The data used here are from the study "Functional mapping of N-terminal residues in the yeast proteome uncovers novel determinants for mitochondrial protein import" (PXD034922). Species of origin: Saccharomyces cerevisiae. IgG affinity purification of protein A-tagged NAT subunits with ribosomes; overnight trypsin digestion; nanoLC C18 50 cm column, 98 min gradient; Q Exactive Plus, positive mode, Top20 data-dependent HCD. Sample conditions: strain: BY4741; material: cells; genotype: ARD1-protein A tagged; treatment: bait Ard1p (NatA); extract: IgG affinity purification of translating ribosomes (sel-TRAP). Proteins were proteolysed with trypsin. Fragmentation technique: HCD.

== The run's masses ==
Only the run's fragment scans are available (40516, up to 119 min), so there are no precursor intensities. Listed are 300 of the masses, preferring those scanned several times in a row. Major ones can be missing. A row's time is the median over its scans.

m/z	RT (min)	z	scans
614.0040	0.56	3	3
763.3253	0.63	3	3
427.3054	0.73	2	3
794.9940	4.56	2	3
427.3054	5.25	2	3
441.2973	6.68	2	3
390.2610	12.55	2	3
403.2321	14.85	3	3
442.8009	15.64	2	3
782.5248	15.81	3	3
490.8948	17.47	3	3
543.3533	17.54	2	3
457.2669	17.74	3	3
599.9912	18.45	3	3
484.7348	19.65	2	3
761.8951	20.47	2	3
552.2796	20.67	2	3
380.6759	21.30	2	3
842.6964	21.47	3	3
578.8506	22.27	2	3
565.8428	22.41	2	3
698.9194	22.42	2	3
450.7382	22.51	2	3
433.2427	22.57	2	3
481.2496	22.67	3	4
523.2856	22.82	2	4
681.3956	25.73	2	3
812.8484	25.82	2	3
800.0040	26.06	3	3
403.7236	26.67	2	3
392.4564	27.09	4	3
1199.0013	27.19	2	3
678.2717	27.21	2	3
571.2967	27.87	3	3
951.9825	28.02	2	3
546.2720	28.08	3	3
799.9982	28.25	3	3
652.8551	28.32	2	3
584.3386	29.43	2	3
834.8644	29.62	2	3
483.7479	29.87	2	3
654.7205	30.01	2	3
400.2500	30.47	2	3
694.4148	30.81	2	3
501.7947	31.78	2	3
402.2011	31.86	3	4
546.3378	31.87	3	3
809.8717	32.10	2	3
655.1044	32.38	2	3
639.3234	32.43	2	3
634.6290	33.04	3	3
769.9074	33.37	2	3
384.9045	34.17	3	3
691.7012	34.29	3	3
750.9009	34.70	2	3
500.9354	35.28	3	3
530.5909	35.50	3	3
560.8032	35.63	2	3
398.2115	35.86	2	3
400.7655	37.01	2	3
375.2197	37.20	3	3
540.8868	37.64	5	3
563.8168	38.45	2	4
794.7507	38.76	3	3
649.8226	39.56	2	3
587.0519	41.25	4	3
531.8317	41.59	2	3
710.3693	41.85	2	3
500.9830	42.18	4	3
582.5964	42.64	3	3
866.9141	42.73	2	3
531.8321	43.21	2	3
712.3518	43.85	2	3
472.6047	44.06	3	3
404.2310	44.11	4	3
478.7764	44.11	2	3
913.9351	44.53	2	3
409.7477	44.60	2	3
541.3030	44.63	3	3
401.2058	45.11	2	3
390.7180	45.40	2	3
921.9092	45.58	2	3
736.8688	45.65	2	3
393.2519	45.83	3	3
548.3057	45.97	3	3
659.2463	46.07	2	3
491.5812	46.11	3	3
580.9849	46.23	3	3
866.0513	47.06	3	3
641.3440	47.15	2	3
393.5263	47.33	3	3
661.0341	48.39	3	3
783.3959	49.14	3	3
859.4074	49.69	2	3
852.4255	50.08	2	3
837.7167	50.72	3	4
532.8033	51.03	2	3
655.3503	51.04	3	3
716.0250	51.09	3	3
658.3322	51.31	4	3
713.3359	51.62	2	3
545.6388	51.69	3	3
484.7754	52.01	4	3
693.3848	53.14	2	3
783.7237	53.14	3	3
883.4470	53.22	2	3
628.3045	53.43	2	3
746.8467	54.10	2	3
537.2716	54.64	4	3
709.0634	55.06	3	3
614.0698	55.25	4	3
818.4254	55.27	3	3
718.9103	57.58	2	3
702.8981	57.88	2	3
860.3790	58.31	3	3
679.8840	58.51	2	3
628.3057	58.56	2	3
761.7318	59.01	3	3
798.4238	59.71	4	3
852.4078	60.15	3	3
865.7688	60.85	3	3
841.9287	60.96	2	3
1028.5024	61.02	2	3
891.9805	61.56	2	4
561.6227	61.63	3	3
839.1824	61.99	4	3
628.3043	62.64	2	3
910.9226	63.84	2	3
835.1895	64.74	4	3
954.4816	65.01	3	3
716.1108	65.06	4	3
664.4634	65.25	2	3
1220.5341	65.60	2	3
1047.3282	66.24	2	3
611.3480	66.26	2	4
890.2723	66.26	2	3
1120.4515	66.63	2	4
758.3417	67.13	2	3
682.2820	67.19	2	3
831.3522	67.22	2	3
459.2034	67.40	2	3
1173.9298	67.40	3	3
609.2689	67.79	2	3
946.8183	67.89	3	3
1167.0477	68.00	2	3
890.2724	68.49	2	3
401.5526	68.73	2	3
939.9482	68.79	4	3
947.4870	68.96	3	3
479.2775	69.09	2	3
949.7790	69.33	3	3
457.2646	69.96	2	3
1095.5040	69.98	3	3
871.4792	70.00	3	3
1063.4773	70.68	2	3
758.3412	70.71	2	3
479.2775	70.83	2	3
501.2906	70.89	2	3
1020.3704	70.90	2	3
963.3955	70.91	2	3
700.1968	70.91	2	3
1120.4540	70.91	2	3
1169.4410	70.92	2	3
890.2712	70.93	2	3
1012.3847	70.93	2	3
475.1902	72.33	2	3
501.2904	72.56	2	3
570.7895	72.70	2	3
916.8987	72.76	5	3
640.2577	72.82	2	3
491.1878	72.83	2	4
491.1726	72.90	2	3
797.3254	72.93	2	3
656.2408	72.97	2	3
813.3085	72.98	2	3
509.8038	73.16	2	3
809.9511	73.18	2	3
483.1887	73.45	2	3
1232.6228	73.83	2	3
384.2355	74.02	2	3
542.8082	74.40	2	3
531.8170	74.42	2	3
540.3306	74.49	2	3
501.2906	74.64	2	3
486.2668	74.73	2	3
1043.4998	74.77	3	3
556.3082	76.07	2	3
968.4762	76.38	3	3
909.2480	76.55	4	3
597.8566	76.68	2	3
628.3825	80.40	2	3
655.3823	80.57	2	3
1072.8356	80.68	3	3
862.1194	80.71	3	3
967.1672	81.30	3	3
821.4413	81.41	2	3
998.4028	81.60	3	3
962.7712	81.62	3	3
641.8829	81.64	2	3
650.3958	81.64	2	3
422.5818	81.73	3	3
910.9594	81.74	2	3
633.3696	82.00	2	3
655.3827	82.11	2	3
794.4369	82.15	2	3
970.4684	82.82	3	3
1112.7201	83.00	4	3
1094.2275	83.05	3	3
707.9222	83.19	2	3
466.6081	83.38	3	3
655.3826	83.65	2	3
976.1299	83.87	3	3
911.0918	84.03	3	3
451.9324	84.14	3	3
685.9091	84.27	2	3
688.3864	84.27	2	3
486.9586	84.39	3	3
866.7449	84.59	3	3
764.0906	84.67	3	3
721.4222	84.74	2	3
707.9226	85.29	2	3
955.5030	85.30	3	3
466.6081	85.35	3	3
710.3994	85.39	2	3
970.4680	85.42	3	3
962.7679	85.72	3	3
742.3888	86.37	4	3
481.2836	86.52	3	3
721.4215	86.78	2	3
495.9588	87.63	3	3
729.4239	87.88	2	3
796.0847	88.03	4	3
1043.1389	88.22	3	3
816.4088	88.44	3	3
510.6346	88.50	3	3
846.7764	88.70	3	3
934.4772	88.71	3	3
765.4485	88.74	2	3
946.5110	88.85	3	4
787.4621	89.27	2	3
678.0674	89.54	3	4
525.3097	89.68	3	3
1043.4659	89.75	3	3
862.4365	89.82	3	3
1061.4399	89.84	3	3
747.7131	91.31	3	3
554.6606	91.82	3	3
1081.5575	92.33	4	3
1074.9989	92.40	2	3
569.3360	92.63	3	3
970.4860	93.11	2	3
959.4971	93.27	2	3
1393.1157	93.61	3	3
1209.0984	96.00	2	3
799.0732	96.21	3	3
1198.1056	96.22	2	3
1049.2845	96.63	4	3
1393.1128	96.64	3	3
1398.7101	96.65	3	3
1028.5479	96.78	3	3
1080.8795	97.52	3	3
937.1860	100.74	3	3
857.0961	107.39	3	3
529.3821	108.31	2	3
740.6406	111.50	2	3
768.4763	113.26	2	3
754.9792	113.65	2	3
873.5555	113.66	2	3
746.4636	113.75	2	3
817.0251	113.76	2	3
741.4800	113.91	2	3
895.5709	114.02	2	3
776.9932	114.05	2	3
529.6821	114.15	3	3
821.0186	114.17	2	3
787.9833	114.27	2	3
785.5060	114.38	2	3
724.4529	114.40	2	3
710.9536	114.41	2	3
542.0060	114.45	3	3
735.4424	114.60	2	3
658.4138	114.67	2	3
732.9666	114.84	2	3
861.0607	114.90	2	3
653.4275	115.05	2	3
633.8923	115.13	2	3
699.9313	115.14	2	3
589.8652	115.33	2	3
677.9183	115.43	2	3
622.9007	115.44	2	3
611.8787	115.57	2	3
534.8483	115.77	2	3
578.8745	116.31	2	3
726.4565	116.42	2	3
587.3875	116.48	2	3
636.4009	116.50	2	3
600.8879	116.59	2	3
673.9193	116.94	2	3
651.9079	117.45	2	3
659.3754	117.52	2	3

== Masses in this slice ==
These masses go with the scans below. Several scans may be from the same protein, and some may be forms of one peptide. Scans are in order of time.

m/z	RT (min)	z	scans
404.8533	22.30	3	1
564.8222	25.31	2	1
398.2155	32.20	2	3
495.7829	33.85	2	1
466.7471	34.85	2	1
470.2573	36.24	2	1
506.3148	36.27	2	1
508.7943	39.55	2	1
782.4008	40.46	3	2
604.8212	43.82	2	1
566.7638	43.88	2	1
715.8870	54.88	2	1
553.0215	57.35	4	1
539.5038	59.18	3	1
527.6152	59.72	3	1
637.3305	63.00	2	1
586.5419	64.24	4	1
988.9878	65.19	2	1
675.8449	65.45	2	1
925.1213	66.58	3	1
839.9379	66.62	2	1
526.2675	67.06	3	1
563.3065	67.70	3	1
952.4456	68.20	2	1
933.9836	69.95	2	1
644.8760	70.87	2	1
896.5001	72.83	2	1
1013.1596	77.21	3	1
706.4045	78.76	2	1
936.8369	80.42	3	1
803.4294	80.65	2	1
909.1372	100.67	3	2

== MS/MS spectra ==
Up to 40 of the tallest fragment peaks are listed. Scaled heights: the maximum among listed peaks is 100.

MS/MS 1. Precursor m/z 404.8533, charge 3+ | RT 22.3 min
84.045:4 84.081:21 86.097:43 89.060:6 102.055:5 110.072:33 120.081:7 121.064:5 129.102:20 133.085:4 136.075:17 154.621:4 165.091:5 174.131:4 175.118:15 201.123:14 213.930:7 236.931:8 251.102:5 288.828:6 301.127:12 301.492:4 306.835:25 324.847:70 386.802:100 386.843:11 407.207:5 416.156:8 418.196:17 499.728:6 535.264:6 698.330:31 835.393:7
Identified fragments:
- 175.118: y1 +R
- 407.207: y3 +TM
- 535.264: y4 +Q
- 698.330: y5 +Y
- 835.393: y6 +H
- 418.196: y6(2+)
- 499.728: y7(2+) +Y
- 416.156: int(DYH)
- 84.045: Q-NH3 immonium
- 110.072: H immonium
- 136.075: Y immonium
Candidates, best first: {"VDYHYQTMR": "almost certain"}

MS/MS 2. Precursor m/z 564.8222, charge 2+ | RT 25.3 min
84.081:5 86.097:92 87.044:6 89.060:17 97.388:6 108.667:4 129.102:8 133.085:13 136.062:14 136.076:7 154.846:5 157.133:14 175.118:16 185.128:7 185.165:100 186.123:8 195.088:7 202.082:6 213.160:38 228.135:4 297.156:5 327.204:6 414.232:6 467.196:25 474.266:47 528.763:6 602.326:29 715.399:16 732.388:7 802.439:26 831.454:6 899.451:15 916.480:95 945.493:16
Identified fragments:
- 175.118: y1 +R
- 474.266: y4 +PTT
- 602.326: y5 +Q
- 715.399: y6 +L
- 802.439: y7 +S
- 916.480: y8 +N
- 213.160: b2 +VI
- 327.204: b3 +N
- 414.232: b4 +S
- 899.451: y8-NH3
- 185.165: a2
- 202.082: int(NS)
- 228.135: int(IN)
- 86.097: L/I immonium
Candidates, best first: {"VINSLQPTTR": "almost certain"}

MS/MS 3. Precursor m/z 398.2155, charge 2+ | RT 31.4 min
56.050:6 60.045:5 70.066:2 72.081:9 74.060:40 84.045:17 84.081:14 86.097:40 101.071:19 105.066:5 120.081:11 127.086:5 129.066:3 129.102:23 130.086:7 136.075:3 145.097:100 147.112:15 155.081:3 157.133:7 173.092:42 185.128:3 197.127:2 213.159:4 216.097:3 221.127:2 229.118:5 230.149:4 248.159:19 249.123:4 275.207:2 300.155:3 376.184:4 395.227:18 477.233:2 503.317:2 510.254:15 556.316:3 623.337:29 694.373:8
Identified fragments:
- 147.112: y1 +K
- 248.159: y2 +T
- 395.227: y3 +F
- 510.254: y4 +D
- 623.337: y5 +L
- 694.373: y6 +A
- 173.092: b2 +TA
- 129.102: y1-H2O
- 130.086: y1-NH3
- 230.149: y2-H2O
- 155.081: b2-H2O
- 74.060: a1
- 145.097: a2
- 157.133: int(AL-CO)
- 185.128: int(AL)
- 221.127: int(FT-CO)
- 229.118: int(LD)
- 249.123: int(FT)
- 300.155: int(ALD)
- 376.184: int(LDF)
- 477.233: int(LDFT)
- 84.081: K-NH3 immonium
- 86.097: L/I immonium
- 120.081: F immonium
Candidates, best first: {"TALDFTK": "almost certain"}

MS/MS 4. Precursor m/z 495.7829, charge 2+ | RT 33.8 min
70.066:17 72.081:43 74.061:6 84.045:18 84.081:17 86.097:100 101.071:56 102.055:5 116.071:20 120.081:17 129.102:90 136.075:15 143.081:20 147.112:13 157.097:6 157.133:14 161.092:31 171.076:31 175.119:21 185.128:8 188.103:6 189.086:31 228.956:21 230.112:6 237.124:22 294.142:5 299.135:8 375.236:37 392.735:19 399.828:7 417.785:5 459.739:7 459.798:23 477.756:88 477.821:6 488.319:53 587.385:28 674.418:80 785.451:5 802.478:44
Identified fragments:
- 175.119: y1 +R
- 375.236: y3 +SL
- 488.319: y4 +L
- 587.385: y5 +V
- 674.418: y6 +S
- 802.478: y7 +Q
- 189.086: b2 +ST
- 785.451: y7-NH3
- 392.735: y7-H2O(2+)
- 171.076: b2-H2O
- 299.135: b3-H2O
- 161.092: a2
- 230.112: int(TQ)
- 72.081: V immonium
- 74.061: T immonium
- 84.045: Q-NH3 immonium
- 86.097: L/I immonium
- 101.071: Q immonium
Candidates, best first: {"STQSVLSLR": "almost certain"}

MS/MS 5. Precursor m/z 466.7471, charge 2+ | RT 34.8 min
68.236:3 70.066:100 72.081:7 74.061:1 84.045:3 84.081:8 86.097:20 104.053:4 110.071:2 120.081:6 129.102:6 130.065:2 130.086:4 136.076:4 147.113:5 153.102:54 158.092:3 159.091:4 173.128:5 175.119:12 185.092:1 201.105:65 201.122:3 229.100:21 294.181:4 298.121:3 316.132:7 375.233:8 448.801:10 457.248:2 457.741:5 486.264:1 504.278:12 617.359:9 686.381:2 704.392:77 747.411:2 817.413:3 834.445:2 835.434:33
Identified fragments:
- 175.119: y1 +R
- 375.233: y3 +SI
- 504.278: y4 +E
- 617.359: y5 +I
- 704.392: y6 +S
- 835.434: y7 +M
- 229.100: b2 +PM
- 316.132: b3 +S
- 158.092: y1-NH3
- 486.264: y4-H2O
- 686.381: y6-H2O
- 298.121: b3-H2O
- 201.105: a2
- 457.741: p-H2O(2+)
- 173.128: int(SI-CO)
- 201.122: int(SI)
- 70.066: P immonium
- 84.045: E-H2O immonium
- 86.097: L/I immonium
- 104.053: M immonium
Candidates, best first: {"PMSIESIR": "almost certain"}

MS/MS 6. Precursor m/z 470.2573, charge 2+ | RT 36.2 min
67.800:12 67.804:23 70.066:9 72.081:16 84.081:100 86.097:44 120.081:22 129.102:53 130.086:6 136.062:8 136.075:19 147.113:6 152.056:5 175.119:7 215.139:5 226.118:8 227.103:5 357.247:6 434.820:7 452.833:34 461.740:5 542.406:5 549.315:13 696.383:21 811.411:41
Identified fragments:
- 175.119: y1 +R
- 549.315: y4 +LNF
- 696.383: y5 +F
- 811.411: y6 +D
- 226.118: b2-H2O
- 227.103: b2-NH3
- 461.740: p-NH3(2+)
- 84.081: K-NH3 immonium
- 86.097: L/I immonium
- 120.081: F immonium
Candidates, best first: {"KDFLNFR": "almost certain"}

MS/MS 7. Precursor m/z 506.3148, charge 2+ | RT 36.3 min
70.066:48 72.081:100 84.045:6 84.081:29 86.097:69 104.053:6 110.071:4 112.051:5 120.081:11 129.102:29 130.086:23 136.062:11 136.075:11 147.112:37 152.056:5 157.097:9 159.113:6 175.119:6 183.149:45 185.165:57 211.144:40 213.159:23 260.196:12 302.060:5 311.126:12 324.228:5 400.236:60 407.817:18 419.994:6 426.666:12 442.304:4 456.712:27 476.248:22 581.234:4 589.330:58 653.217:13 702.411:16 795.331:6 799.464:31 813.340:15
Identified fragments:
- 147.112: y1 +K
- 476.248: y4 +TNN
- 589.330: y5 +I
- 702.411: y6 +I
- 799.464: y7 +P
- 400.236: y7(2+)
- 213.159: b2 +VL
- 129.102: y1-H2O
- 130.086: y1-NH3
- 185.165: a2
- 183.149: int(LP-CO)
- 211.144: int(LP)
- 324.228: int(LPI)
- 70.066: P immonium
- 72.081: V immonium
- 84.081: K-NH3 immonium
- 86.097: L/I immonium
Candidates, best first: {"VLPIITNNK": "almost certain"}

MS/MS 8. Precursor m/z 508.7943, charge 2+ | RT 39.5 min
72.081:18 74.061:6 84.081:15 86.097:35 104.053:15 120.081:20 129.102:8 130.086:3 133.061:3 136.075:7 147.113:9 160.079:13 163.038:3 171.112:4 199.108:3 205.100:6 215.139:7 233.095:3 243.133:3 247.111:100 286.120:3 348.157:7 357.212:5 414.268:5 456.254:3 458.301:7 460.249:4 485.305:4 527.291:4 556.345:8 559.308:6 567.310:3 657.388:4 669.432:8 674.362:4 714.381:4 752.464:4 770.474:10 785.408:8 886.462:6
Identified fragments:
- 247.111: y2 +PM
- 348.157: y3 +T
- 414.268: b4
- 485.305: b5 +A
- 556.345: b6 +A
- 669.432: b7 +I
- 770.474: b8 +T
- 752.464: b8-H2O
- 171.112: int(TP-CO)
- 199.108: int(TP)
- 215.139: int(LT)
- 357.212: int(ALTA)
- 74.061: T immonium
- 84.081: K-NH3 immonium
- 86.097: L/I immonium
- 104.053: M immonium
Candidates, best first: {"KALTAAITPM": "almost certain"}

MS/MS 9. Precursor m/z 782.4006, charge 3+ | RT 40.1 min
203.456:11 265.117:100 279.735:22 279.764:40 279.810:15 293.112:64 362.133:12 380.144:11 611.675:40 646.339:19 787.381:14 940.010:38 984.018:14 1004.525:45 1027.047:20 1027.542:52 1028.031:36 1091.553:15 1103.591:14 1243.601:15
Identified fragments:
- 646.339: y6
- 1004.525: y9 +TEK
- 1103.591: y10 +V
- 940.010: y17(2+)
- 1027.047: y19(2+) +SS
- 1091.553: y20(2+) +E
- 293.112: b2 +YE
- 380.144: b3 +S
- 362.133: b3-H2O
- 265.117: a2
Candidates, best first: {"YESSPSHIELVVTEKEEAVAK": "highly likely"}

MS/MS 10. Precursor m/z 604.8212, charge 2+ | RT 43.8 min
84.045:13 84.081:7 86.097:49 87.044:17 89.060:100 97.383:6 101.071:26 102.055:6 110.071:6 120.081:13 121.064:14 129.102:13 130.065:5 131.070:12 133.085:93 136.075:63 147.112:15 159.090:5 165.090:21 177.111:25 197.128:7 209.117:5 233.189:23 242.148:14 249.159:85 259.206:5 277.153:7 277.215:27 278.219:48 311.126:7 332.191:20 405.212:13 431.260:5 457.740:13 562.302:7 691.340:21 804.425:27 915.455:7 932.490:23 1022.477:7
Identified fragments:
- 147.112: y1 +K
- 332.191: y3 +GQ
- 431.260: y4 +V
- 562.302: y5 +M
- 691.340: y6 +E
- 804.425: y7 +I
- 932.490: y8 +Q
- 277.153: b2 +YI
- 405.212: b3 +Q
- 129.102: y1-H2O
- 915.455: y8-NH3
- 457.740: y8-H2O(2+)
- 249.159: a2
- 242.148: int(IQ)
- 84.045: E-H2O immonium
- 84.081: K-NH3 immonium
- 86.097: L/I immonium
- 101.071: Q immonium
- 102.055: E immonium
- 136.075: Y immonium
Candidates, best first: {"YIQIEMVGQK": "almost certain"}

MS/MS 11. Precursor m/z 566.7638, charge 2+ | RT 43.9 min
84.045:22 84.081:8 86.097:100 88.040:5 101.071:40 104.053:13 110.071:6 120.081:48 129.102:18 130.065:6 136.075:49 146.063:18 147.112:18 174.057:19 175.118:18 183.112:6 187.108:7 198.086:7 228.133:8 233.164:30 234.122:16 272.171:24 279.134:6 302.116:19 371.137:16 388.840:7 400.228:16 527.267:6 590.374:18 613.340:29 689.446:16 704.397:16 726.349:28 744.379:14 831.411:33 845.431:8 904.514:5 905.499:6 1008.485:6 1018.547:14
Identified fragments:
- 175.118: y1 +R
- 272.171: y2 +P
- 400.228: y3 +Q
- 613.340: y5 +NV
- 744.379: y6 +M
- 831.411: y7 +S
- 174.057: b1 +[Acetyl]-M
- 302.116: b2 +Q
- 371.137: b3-H2O
- 146.063: a1
- 84.045: Q-NH3 immonium
- 101.071: Q immonium
- 104.053: M immonium
Candidates, best first: {"[Acetyl]-MQSMNVQPR": "almost certain"}

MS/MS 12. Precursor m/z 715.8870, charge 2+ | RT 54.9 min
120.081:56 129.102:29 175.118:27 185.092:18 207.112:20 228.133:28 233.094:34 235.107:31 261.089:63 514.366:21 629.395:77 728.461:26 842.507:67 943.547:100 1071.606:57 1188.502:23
Identified fragments:
- 175.118: y1 +R
- 514.366: y4 +LII
- 629.395: y5 +D
- 728.461: y6 +V
- 842.507: y7 +N
- 943.547: y8 +T
- 1071.606: y9 +Q
- 261.089: b2 +EM
- 233.094: a2
- 228.133: int(VQ)
Candidates, best first: {"EMVQTNVDLIIR": "almost certain"}

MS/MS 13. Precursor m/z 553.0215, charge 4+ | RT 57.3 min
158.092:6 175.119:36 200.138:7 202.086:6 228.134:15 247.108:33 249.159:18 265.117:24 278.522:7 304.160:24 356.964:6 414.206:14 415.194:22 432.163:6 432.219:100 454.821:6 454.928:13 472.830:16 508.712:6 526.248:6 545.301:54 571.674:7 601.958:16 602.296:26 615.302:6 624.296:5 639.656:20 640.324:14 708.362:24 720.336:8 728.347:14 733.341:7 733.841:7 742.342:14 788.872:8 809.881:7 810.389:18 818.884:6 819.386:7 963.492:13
Identified fragments: none made
Candidates, best first: no peptide assigned

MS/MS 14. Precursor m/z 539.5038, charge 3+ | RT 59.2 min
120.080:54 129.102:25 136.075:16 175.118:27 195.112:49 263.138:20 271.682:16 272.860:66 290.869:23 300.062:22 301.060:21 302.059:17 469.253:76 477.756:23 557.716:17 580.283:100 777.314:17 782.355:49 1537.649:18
Identified fragments: none made
Candidates, best first: none found

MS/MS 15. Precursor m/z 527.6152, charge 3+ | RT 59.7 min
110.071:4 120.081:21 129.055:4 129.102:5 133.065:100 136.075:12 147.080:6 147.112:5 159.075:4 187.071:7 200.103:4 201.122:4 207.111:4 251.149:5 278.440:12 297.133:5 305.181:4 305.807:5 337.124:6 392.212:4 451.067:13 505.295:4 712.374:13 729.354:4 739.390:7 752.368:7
Identified fragments:
- 147.112: y1 +K
- 305.181: y3 +SA
- 392.212: y4 +S
- 505.295: y5 +L
- 739.390: y7 +SF
- 251.149: b2 +LH
- 729.354: b6
- 129.102: y1-H2O
- 201.122: y2-NH3
- 110.071: H immonium
- 120.081: F immonium
- 136.075: Y immonium
Candidates, best first: {"LHSLYDLSFLSSAK": "almost certain"}

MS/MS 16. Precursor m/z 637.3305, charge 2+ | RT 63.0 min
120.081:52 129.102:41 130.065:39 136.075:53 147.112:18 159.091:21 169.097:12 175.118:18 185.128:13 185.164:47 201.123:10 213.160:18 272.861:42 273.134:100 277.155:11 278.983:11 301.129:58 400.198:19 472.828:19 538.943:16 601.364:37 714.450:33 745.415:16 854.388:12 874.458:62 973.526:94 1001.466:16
Identified fragments:
- 175.118: y1 +R
- 745.415: y6
- 874.458: y7 +E
- 973.526: y8 +V
- 301.129: b2 +NW
- 400.198: b3 +V
- 273.134: a2
- 201.123: int(SL)
- 159.091: W immonium
Candidates, best first: {"NWVEQIESLR": "highly likely"}

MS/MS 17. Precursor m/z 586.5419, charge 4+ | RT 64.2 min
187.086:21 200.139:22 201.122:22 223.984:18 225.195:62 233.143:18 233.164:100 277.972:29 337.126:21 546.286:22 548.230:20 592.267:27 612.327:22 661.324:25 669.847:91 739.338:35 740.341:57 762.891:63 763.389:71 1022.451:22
Identified fragments:
- 612.327: y10(2+)
- 669.847: y11(2+) +D
- 762.891: y12(2+) +W
- 546.286: b5
- 661.324: b6 +D
- 233.164: a2
- 763.389: y12(2+) iso1
Candidates, best first: {"LFGLDDSAWDLNSYKDDLKK": "highly likely"}

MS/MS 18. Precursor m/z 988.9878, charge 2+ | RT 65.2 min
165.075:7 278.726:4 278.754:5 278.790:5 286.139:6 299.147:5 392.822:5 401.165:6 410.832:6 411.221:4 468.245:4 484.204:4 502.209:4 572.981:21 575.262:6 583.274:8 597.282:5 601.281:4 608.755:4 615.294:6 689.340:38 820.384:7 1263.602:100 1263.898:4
Identified fragments:
- 689.340: y7
- 820.384: y8 +M
- 1263.602: y13
- 615.294: b6
- 575.262: y6-NH3
- 597.282: b6-H2O
- 286.139: int(DLG)
- 401.165: int(DLGD)
Candidates, best first: {"IDLGDTVPGFAAMPESAASK": "about even"}

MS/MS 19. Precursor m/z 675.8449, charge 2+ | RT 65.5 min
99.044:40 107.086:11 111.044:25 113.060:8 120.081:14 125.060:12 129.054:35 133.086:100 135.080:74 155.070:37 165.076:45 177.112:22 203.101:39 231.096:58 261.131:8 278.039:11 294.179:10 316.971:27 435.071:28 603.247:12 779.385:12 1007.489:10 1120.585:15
Identified fragments:
- 294.179: y2 +FK
- 779.385: y7
- 1007.489: y9 +DI
- 1120.585: y10 +L
- 231.096: b2 +TE
- 203.101: a2
- 120.081: F immonium
Candidates, best first: {"TELDIDAIADFK": "highly likely"}

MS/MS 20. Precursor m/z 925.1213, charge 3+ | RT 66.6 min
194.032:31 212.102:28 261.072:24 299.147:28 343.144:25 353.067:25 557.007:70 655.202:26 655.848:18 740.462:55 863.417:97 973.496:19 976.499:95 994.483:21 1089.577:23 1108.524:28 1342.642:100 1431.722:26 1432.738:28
Identified fragments:
- 863.417: y8
- 976.499: y9 +L
- 1089.577: y10 +I
- 1431.722: y13 +PNM
- 994.483: b9
- 1108.524: b10 +N
- 1342.642: b12 +YA
- 212.102: int(PN)
- 343.144: int(PNM)
Candidates, best first: {"DIEGHSLLENYAPNMILSQSTGVER": "highly likely"}

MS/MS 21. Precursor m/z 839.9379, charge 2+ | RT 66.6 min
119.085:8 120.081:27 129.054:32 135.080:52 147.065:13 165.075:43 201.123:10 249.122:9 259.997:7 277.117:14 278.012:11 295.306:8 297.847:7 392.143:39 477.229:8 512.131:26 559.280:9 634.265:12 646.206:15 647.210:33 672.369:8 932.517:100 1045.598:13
Identified fragments:
- 932.517: y8
- 1045.598: y9 +I
- 277.117: b2 +FE
- 392.143: b3 +D
- 634.265: b5 +IE
- 249.122: a2
- 672.369: int(PGQYLL)
- 120.081: F immonium
Candidates, best first: {"FEDIEIPGQYLLNK": "highly likely"}

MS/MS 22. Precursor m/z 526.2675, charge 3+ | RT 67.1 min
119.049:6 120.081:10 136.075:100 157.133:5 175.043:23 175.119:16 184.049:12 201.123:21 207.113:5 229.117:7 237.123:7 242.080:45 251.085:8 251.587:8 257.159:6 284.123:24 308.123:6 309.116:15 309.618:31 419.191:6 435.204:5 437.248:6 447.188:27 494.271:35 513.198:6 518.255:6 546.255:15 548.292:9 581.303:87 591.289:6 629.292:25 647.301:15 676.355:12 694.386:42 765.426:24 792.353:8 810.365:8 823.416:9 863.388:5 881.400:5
Identified fragments: none made
Candidates, best first: unidentified

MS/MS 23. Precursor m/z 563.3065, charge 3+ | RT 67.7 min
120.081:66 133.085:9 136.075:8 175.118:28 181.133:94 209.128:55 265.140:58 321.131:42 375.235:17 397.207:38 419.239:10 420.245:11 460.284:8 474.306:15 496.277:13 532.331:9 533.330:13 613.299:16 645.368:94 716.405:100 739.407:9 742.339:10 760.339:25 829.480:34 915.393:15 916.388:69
Identified fragments:
- 175.118: y1 +R
- 375.235: y3 +VT
- 474.306: y4 +V
- 645.368: y6 +GN
- 716.405: y7 +A
- 829.480: y8 +I
- 760.339: b7
- 613.299: b6-H2O
- 742.339: b7-H2O
- 397.207: int(PGLE)
- 496.277: int(PGLEV)
- 120.081: F immonium
Candidates, best first: {"ESFPGLEVIAGNVVTR": "highly likely"}

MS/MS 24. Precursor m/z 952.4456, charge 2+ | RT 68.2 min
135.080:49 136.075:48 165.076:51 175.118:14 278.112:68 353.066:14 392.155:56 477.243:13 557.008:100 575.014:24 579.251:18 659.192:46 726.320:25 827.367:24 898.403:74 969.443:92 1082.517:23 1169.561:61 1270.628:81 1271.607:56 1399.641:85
Identified fragments:
- 175.118: y1 +R
- 579.251: y5
- 726.320: y6 +F
- 827.367: y7 +T
- 898.403: y8 +A
- 969.443: y9 +A
- 1082.517: y10 +L
- 1169.561: y11 +S
- 1399.641: y13 +ET
- 278.112: b2 +YN
- 392.155: b3 +N
- 136.075: Y immonium
Candidates, best first: {"YNNLETSLAATFGSMER": "almost certain"}

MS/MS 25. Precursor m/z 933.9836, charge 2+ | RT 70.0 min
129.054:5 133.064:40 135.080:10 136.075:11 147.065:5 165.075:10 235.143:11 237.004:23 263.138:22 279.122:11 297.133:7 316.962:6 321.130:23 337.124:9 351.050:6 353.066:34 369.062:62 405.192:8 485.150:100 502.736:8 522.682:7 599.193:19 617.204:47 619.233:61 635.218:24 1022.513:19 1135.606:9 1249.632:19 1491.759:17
Identified fragments:
- 1022.513: y8
- 1135.606: y9 +L
- 1249.632: y10 +N
- 1491.759: y12 +NQ
- 263.138: b2 +YV
- 235.143: a2
- 136.075: Y immonium
Candidates, best first: {"YVINQNLDDIEVYLR": "highly likely"}

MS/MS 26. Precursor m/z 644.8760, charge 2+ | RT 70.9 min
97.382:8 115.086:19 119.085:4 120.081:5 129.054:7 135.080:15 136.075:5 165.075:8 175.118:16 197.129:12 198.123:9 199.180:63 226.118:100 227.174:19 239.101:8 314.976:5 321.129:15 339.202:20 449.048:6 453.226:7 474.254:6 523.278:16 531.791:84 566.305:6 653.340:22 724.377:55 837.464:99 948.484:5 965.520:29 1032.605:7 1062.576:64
Identified fragments:
- 175.118: y1 +R
- 453.226: y3 +MF
- 566.305: y4 +L
- 653.340: y5 +S
- 724.377: y6 +A
- 837.464: y7 +L
- 965.520: y8 +Q
- 1062.576: y9 +P
- 531.791: y9(2+)
- 227.174: b2 +II
- 948.484: y8-NH3
- 474.254: y8-H2O(2+)
- 523.278: y9-NH3(2+)
- 199.180: a2
- 198.123: int(PQ-CO)
- 226.118: int(PQ)
- 339.202: int(IPQ)
- 120.081: F immonium
Candidates, best first: {"IIPQLASLMFR": "almost certain"}

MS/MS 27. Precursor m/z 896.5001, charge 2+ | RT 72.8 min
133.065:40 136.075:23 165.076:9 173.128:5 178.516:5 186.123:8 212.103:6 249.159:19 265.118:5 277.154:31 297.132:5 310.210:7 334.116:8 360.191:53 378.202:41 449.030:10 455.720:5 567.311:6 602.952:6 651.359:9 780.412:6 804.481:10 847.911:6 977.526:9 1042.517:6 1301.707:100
Identified fragments:
- 977.526: y8
- 1301.707: y11 +PNI
- 651.359: y11(2+)
- 277.154: b2 +IY
- 378.202: b3 +T
- 360.191: b3-H2O
- 249.159: a2
- 212.103: int(PN)
- 265.118: int(YT)
- 567.311: int(PNIEI)
- 136.075: Y immonium
Candidates, best first: {"IYTLPNIEIQEAFLK": "highly likely"}

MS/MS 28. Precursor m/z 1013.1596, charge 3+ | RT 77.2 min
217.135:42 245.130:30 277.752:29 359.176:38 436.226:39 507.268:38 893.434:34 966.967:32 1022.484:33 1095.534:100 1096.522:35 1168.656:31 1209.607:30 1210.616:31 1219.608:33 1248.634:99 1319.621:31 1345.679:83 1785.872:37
Identified fragments:
- 1095.534: y9
- 1345.679: y11 +HI
- 1785.872: y15
- 893.434: y15(2+)
- 966.967: y16(2+) +F
- 245.130: b2 +IM
- 359.176: b3 +N
- 1022.484: y17-NH3(2+)
- 217.135: a2
Candidates, best first: {"IMNFEQTLQFPDDIHISYEAEDLIR": "highly likely"}

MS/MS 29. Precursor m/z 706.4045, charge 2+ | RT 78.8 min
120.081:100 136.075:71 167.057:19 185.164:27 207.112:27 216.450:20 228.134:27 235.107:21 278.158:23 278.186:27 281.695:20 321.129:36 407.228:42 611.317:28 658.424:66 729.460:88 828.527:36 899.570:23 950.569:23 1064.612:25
Identified fragments:
- 407.228: y3 +PYK
- 611.317: y5 +GF
- 950.569: y8 +LLI
- 1064.612: y9 +N
- 235.107: b2 +FS
- 207.112: a2
- 228.134: int(IN)
- 120.081: F immonium
- 136.075: Y immonium
Candidates, best first: {"FSINLLIGFPYK": "highly likely"}

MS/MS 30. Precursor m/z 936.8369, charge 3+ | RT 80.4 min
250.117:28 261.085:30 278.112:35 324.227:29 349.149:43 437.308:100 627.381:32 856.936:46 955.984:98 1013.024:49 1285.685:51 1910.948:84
Identified fragments:
- 1285.685: y10
- 856.936: y14(2+)
- 1910.948: y16 +PT
- 955.984: y16(2+)
- 278.112: b2 +NY
- 349.149: b3 +A
- 261.085: b2-NH3
- 250.117: a2
- 324.227: int(PIL)
- 437.308: int(PILL)
Candidates, best first: {"NYAPILLLPTPTNDPIKDAFYLYR": "about even"}

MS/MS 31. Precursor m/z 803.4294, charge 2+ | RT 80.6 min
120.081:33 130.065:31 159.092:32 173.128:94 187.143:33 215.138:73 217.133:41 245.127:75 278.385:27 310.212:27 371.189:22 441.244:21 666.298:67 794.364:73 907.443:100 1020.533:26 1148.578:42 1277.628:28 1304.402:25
Identified fragments:
- 666.298: y5
- 794.364: y6 +Q
- 907.443: y7 +L
- 1020.533: y8 +L
- 1148.578: y9 +Q
- 1277.628: y10 +E
- 215.138: b2 +IT
- 310.212: b3-H2O
- 187.143: a2
- 371.189: int(IEQ)
- 159.092: W immonium
Candidates, best first: {"ITIEQLLQSSWMR as its M+1 isotope": "almost certain"}

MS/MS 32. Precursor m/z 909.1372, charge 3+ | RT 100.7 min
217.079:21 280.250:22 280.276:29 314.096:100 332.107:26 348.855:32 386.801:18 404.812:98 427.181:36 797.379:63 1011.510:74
Identified fragments:
- 797.379: y7
- 1011.510: y9 +LT
- 332.107: b3 +DES
- 314.096: b3-H2O
- 427.181: b4-H2O
- 217.079: a2
Candidates, best first: {"DESIPYNLEIVTLNILTPEGYGFK": "about even"}

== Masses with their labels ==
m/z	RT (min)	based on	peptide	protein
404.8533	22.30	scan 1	VDYHYQTMR	POP2
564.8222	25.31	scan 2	VINSLQPTTR	TCO89
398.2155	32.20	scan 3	TALDFTK	IMD2
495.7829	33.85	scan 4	STQSVLSLR	TCO89
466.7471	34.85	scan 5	PMSIESIR	HCR1
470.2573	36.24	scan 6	KDFLNFR	UTP22
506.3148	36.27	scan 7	VLPIITNNK	HAL5
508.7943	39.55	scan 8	KALTAAITPM	HCR1
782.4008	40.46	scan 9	YESSPSHIELVVTEKEEAVAK	RPL17A (or a close relative)
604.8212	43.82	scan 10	YIQIEMVGQK	UTP22
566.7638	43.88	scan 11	[Acetyl]-MQSMNVQPR	POP2
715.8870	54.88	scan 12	EMVQTNVDLIIR	TRA1
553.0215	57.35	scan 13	unknown	-
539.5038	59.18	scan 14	unknown	-
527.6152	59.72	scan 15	LHSLYDLSFLSSAK	MEC1
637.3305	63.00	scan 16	NWVEQIESLR	MEC1
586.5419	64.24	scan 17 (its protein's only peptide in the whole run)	LFGLDDSAWDLNSYKDDLKK	MPP6 (rests on one peptide)
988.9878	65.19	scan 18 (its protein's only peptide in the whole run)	IDLGDTVPGFAAMPESAASK (uncertain)	LAG1, if the peptide is right (rests on one peptide)
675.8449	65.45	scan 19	TELDIDAIADFK	TRA1
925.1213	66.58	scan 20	DIEGHSLLENYAPNMILSQSTGVER	TCO89
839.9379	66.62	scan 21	FEDIEIPGQYLLNK	TRA1
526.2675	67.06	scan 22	unknown	-
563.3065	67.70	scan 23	ESFPGLEVIAGNVVTR	IMD2
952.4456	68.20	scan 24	YNNLETSLAATFGSMER	UTP22
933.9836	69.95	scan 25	YVINQNLDDIEVYLR	MEC1
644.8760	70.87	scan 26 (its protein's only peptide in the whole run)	IIPQLASLMFR	TSC11 (rests on one peptide)
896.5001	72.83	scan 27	IYTLPNIEIQEAFLK	TRA1
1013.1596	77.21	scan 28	IMNFEQTLQFPDDIHISYEAEDLIR	CBK1
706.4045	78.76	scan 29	FSINLLIGFPYK	UTP22
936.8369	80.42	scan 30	NYAPILLLPTPTNDPIKDAFYLYR (uncertain)	TRA1, if the peptide is right
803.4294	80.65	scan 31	ITIEQLLQSSWMR as its M+1 isotope	HAL5
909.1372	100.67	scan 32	DESIPYNLEIVTLNILTPEGYGFK (uncertain)	UTP22, if the peptide is right

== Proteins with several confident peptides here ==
- Scans 1 and 11: 2 peptides of Poly(A) ribonuclease POP2 (POP2, P39008). These scans cover residues 1-9 and 206-214 of its 433 residues.
- Scans 2, 4 and 20: 3 peptides of Target of rapamycin complex 1 subunit TCO89 (TCO89, Q08921). These scans cover residues 138-146, 392-416 and 771-780 of its 799 residues.
- Scans 3 and 23: 2 peptides of Inosine-5'-monophosphate dehydrogenase 2 (IMD2, P38697). These scans cover residues 9-15 and 296-311 of its 523 residues.
- Scans 5 and 8: 2 peptides of Eukaryotic translation initiation factor 3 subunit J (HCR1, Q05775). These scans cover residues 155-164 and 187-194 of its 265 residues.
- Scans 6, 10, 24 and 29: 4 peptides of U3 small nucleolar RNA-associated protein 22 (UTP22, P53254). These scans cover residues 217-223, 290-301, 536-552 and 580-589 of its 1237 residues. Scan 32 may belong here too.
- Scans 7 and 31: 2 peptides of Serine/threonine-protein kinase HAL5 (HAL5, P38970). These scans cover residues 312-320 and 826-838 of its 855 residues.
- Scans 12, 19, 21 and 27: 4 peptides of SAGA complex/NuA4 acetyltransferase complex subunit TRA1 (TRA1, P38811). These scans cover residues 970-981, 2970-2984, 3349-3362 and 3690-3701 of its 3744 residues. Scan 30 may belong here too.
- Scans 15, 16 and 25: 3 peptides of Serine/threonine-protein kinase MEC1 (MEC1, P38111). These scans cover residues 1056-1070, 1553-1562 and 1624-1637 of its 2368 residues.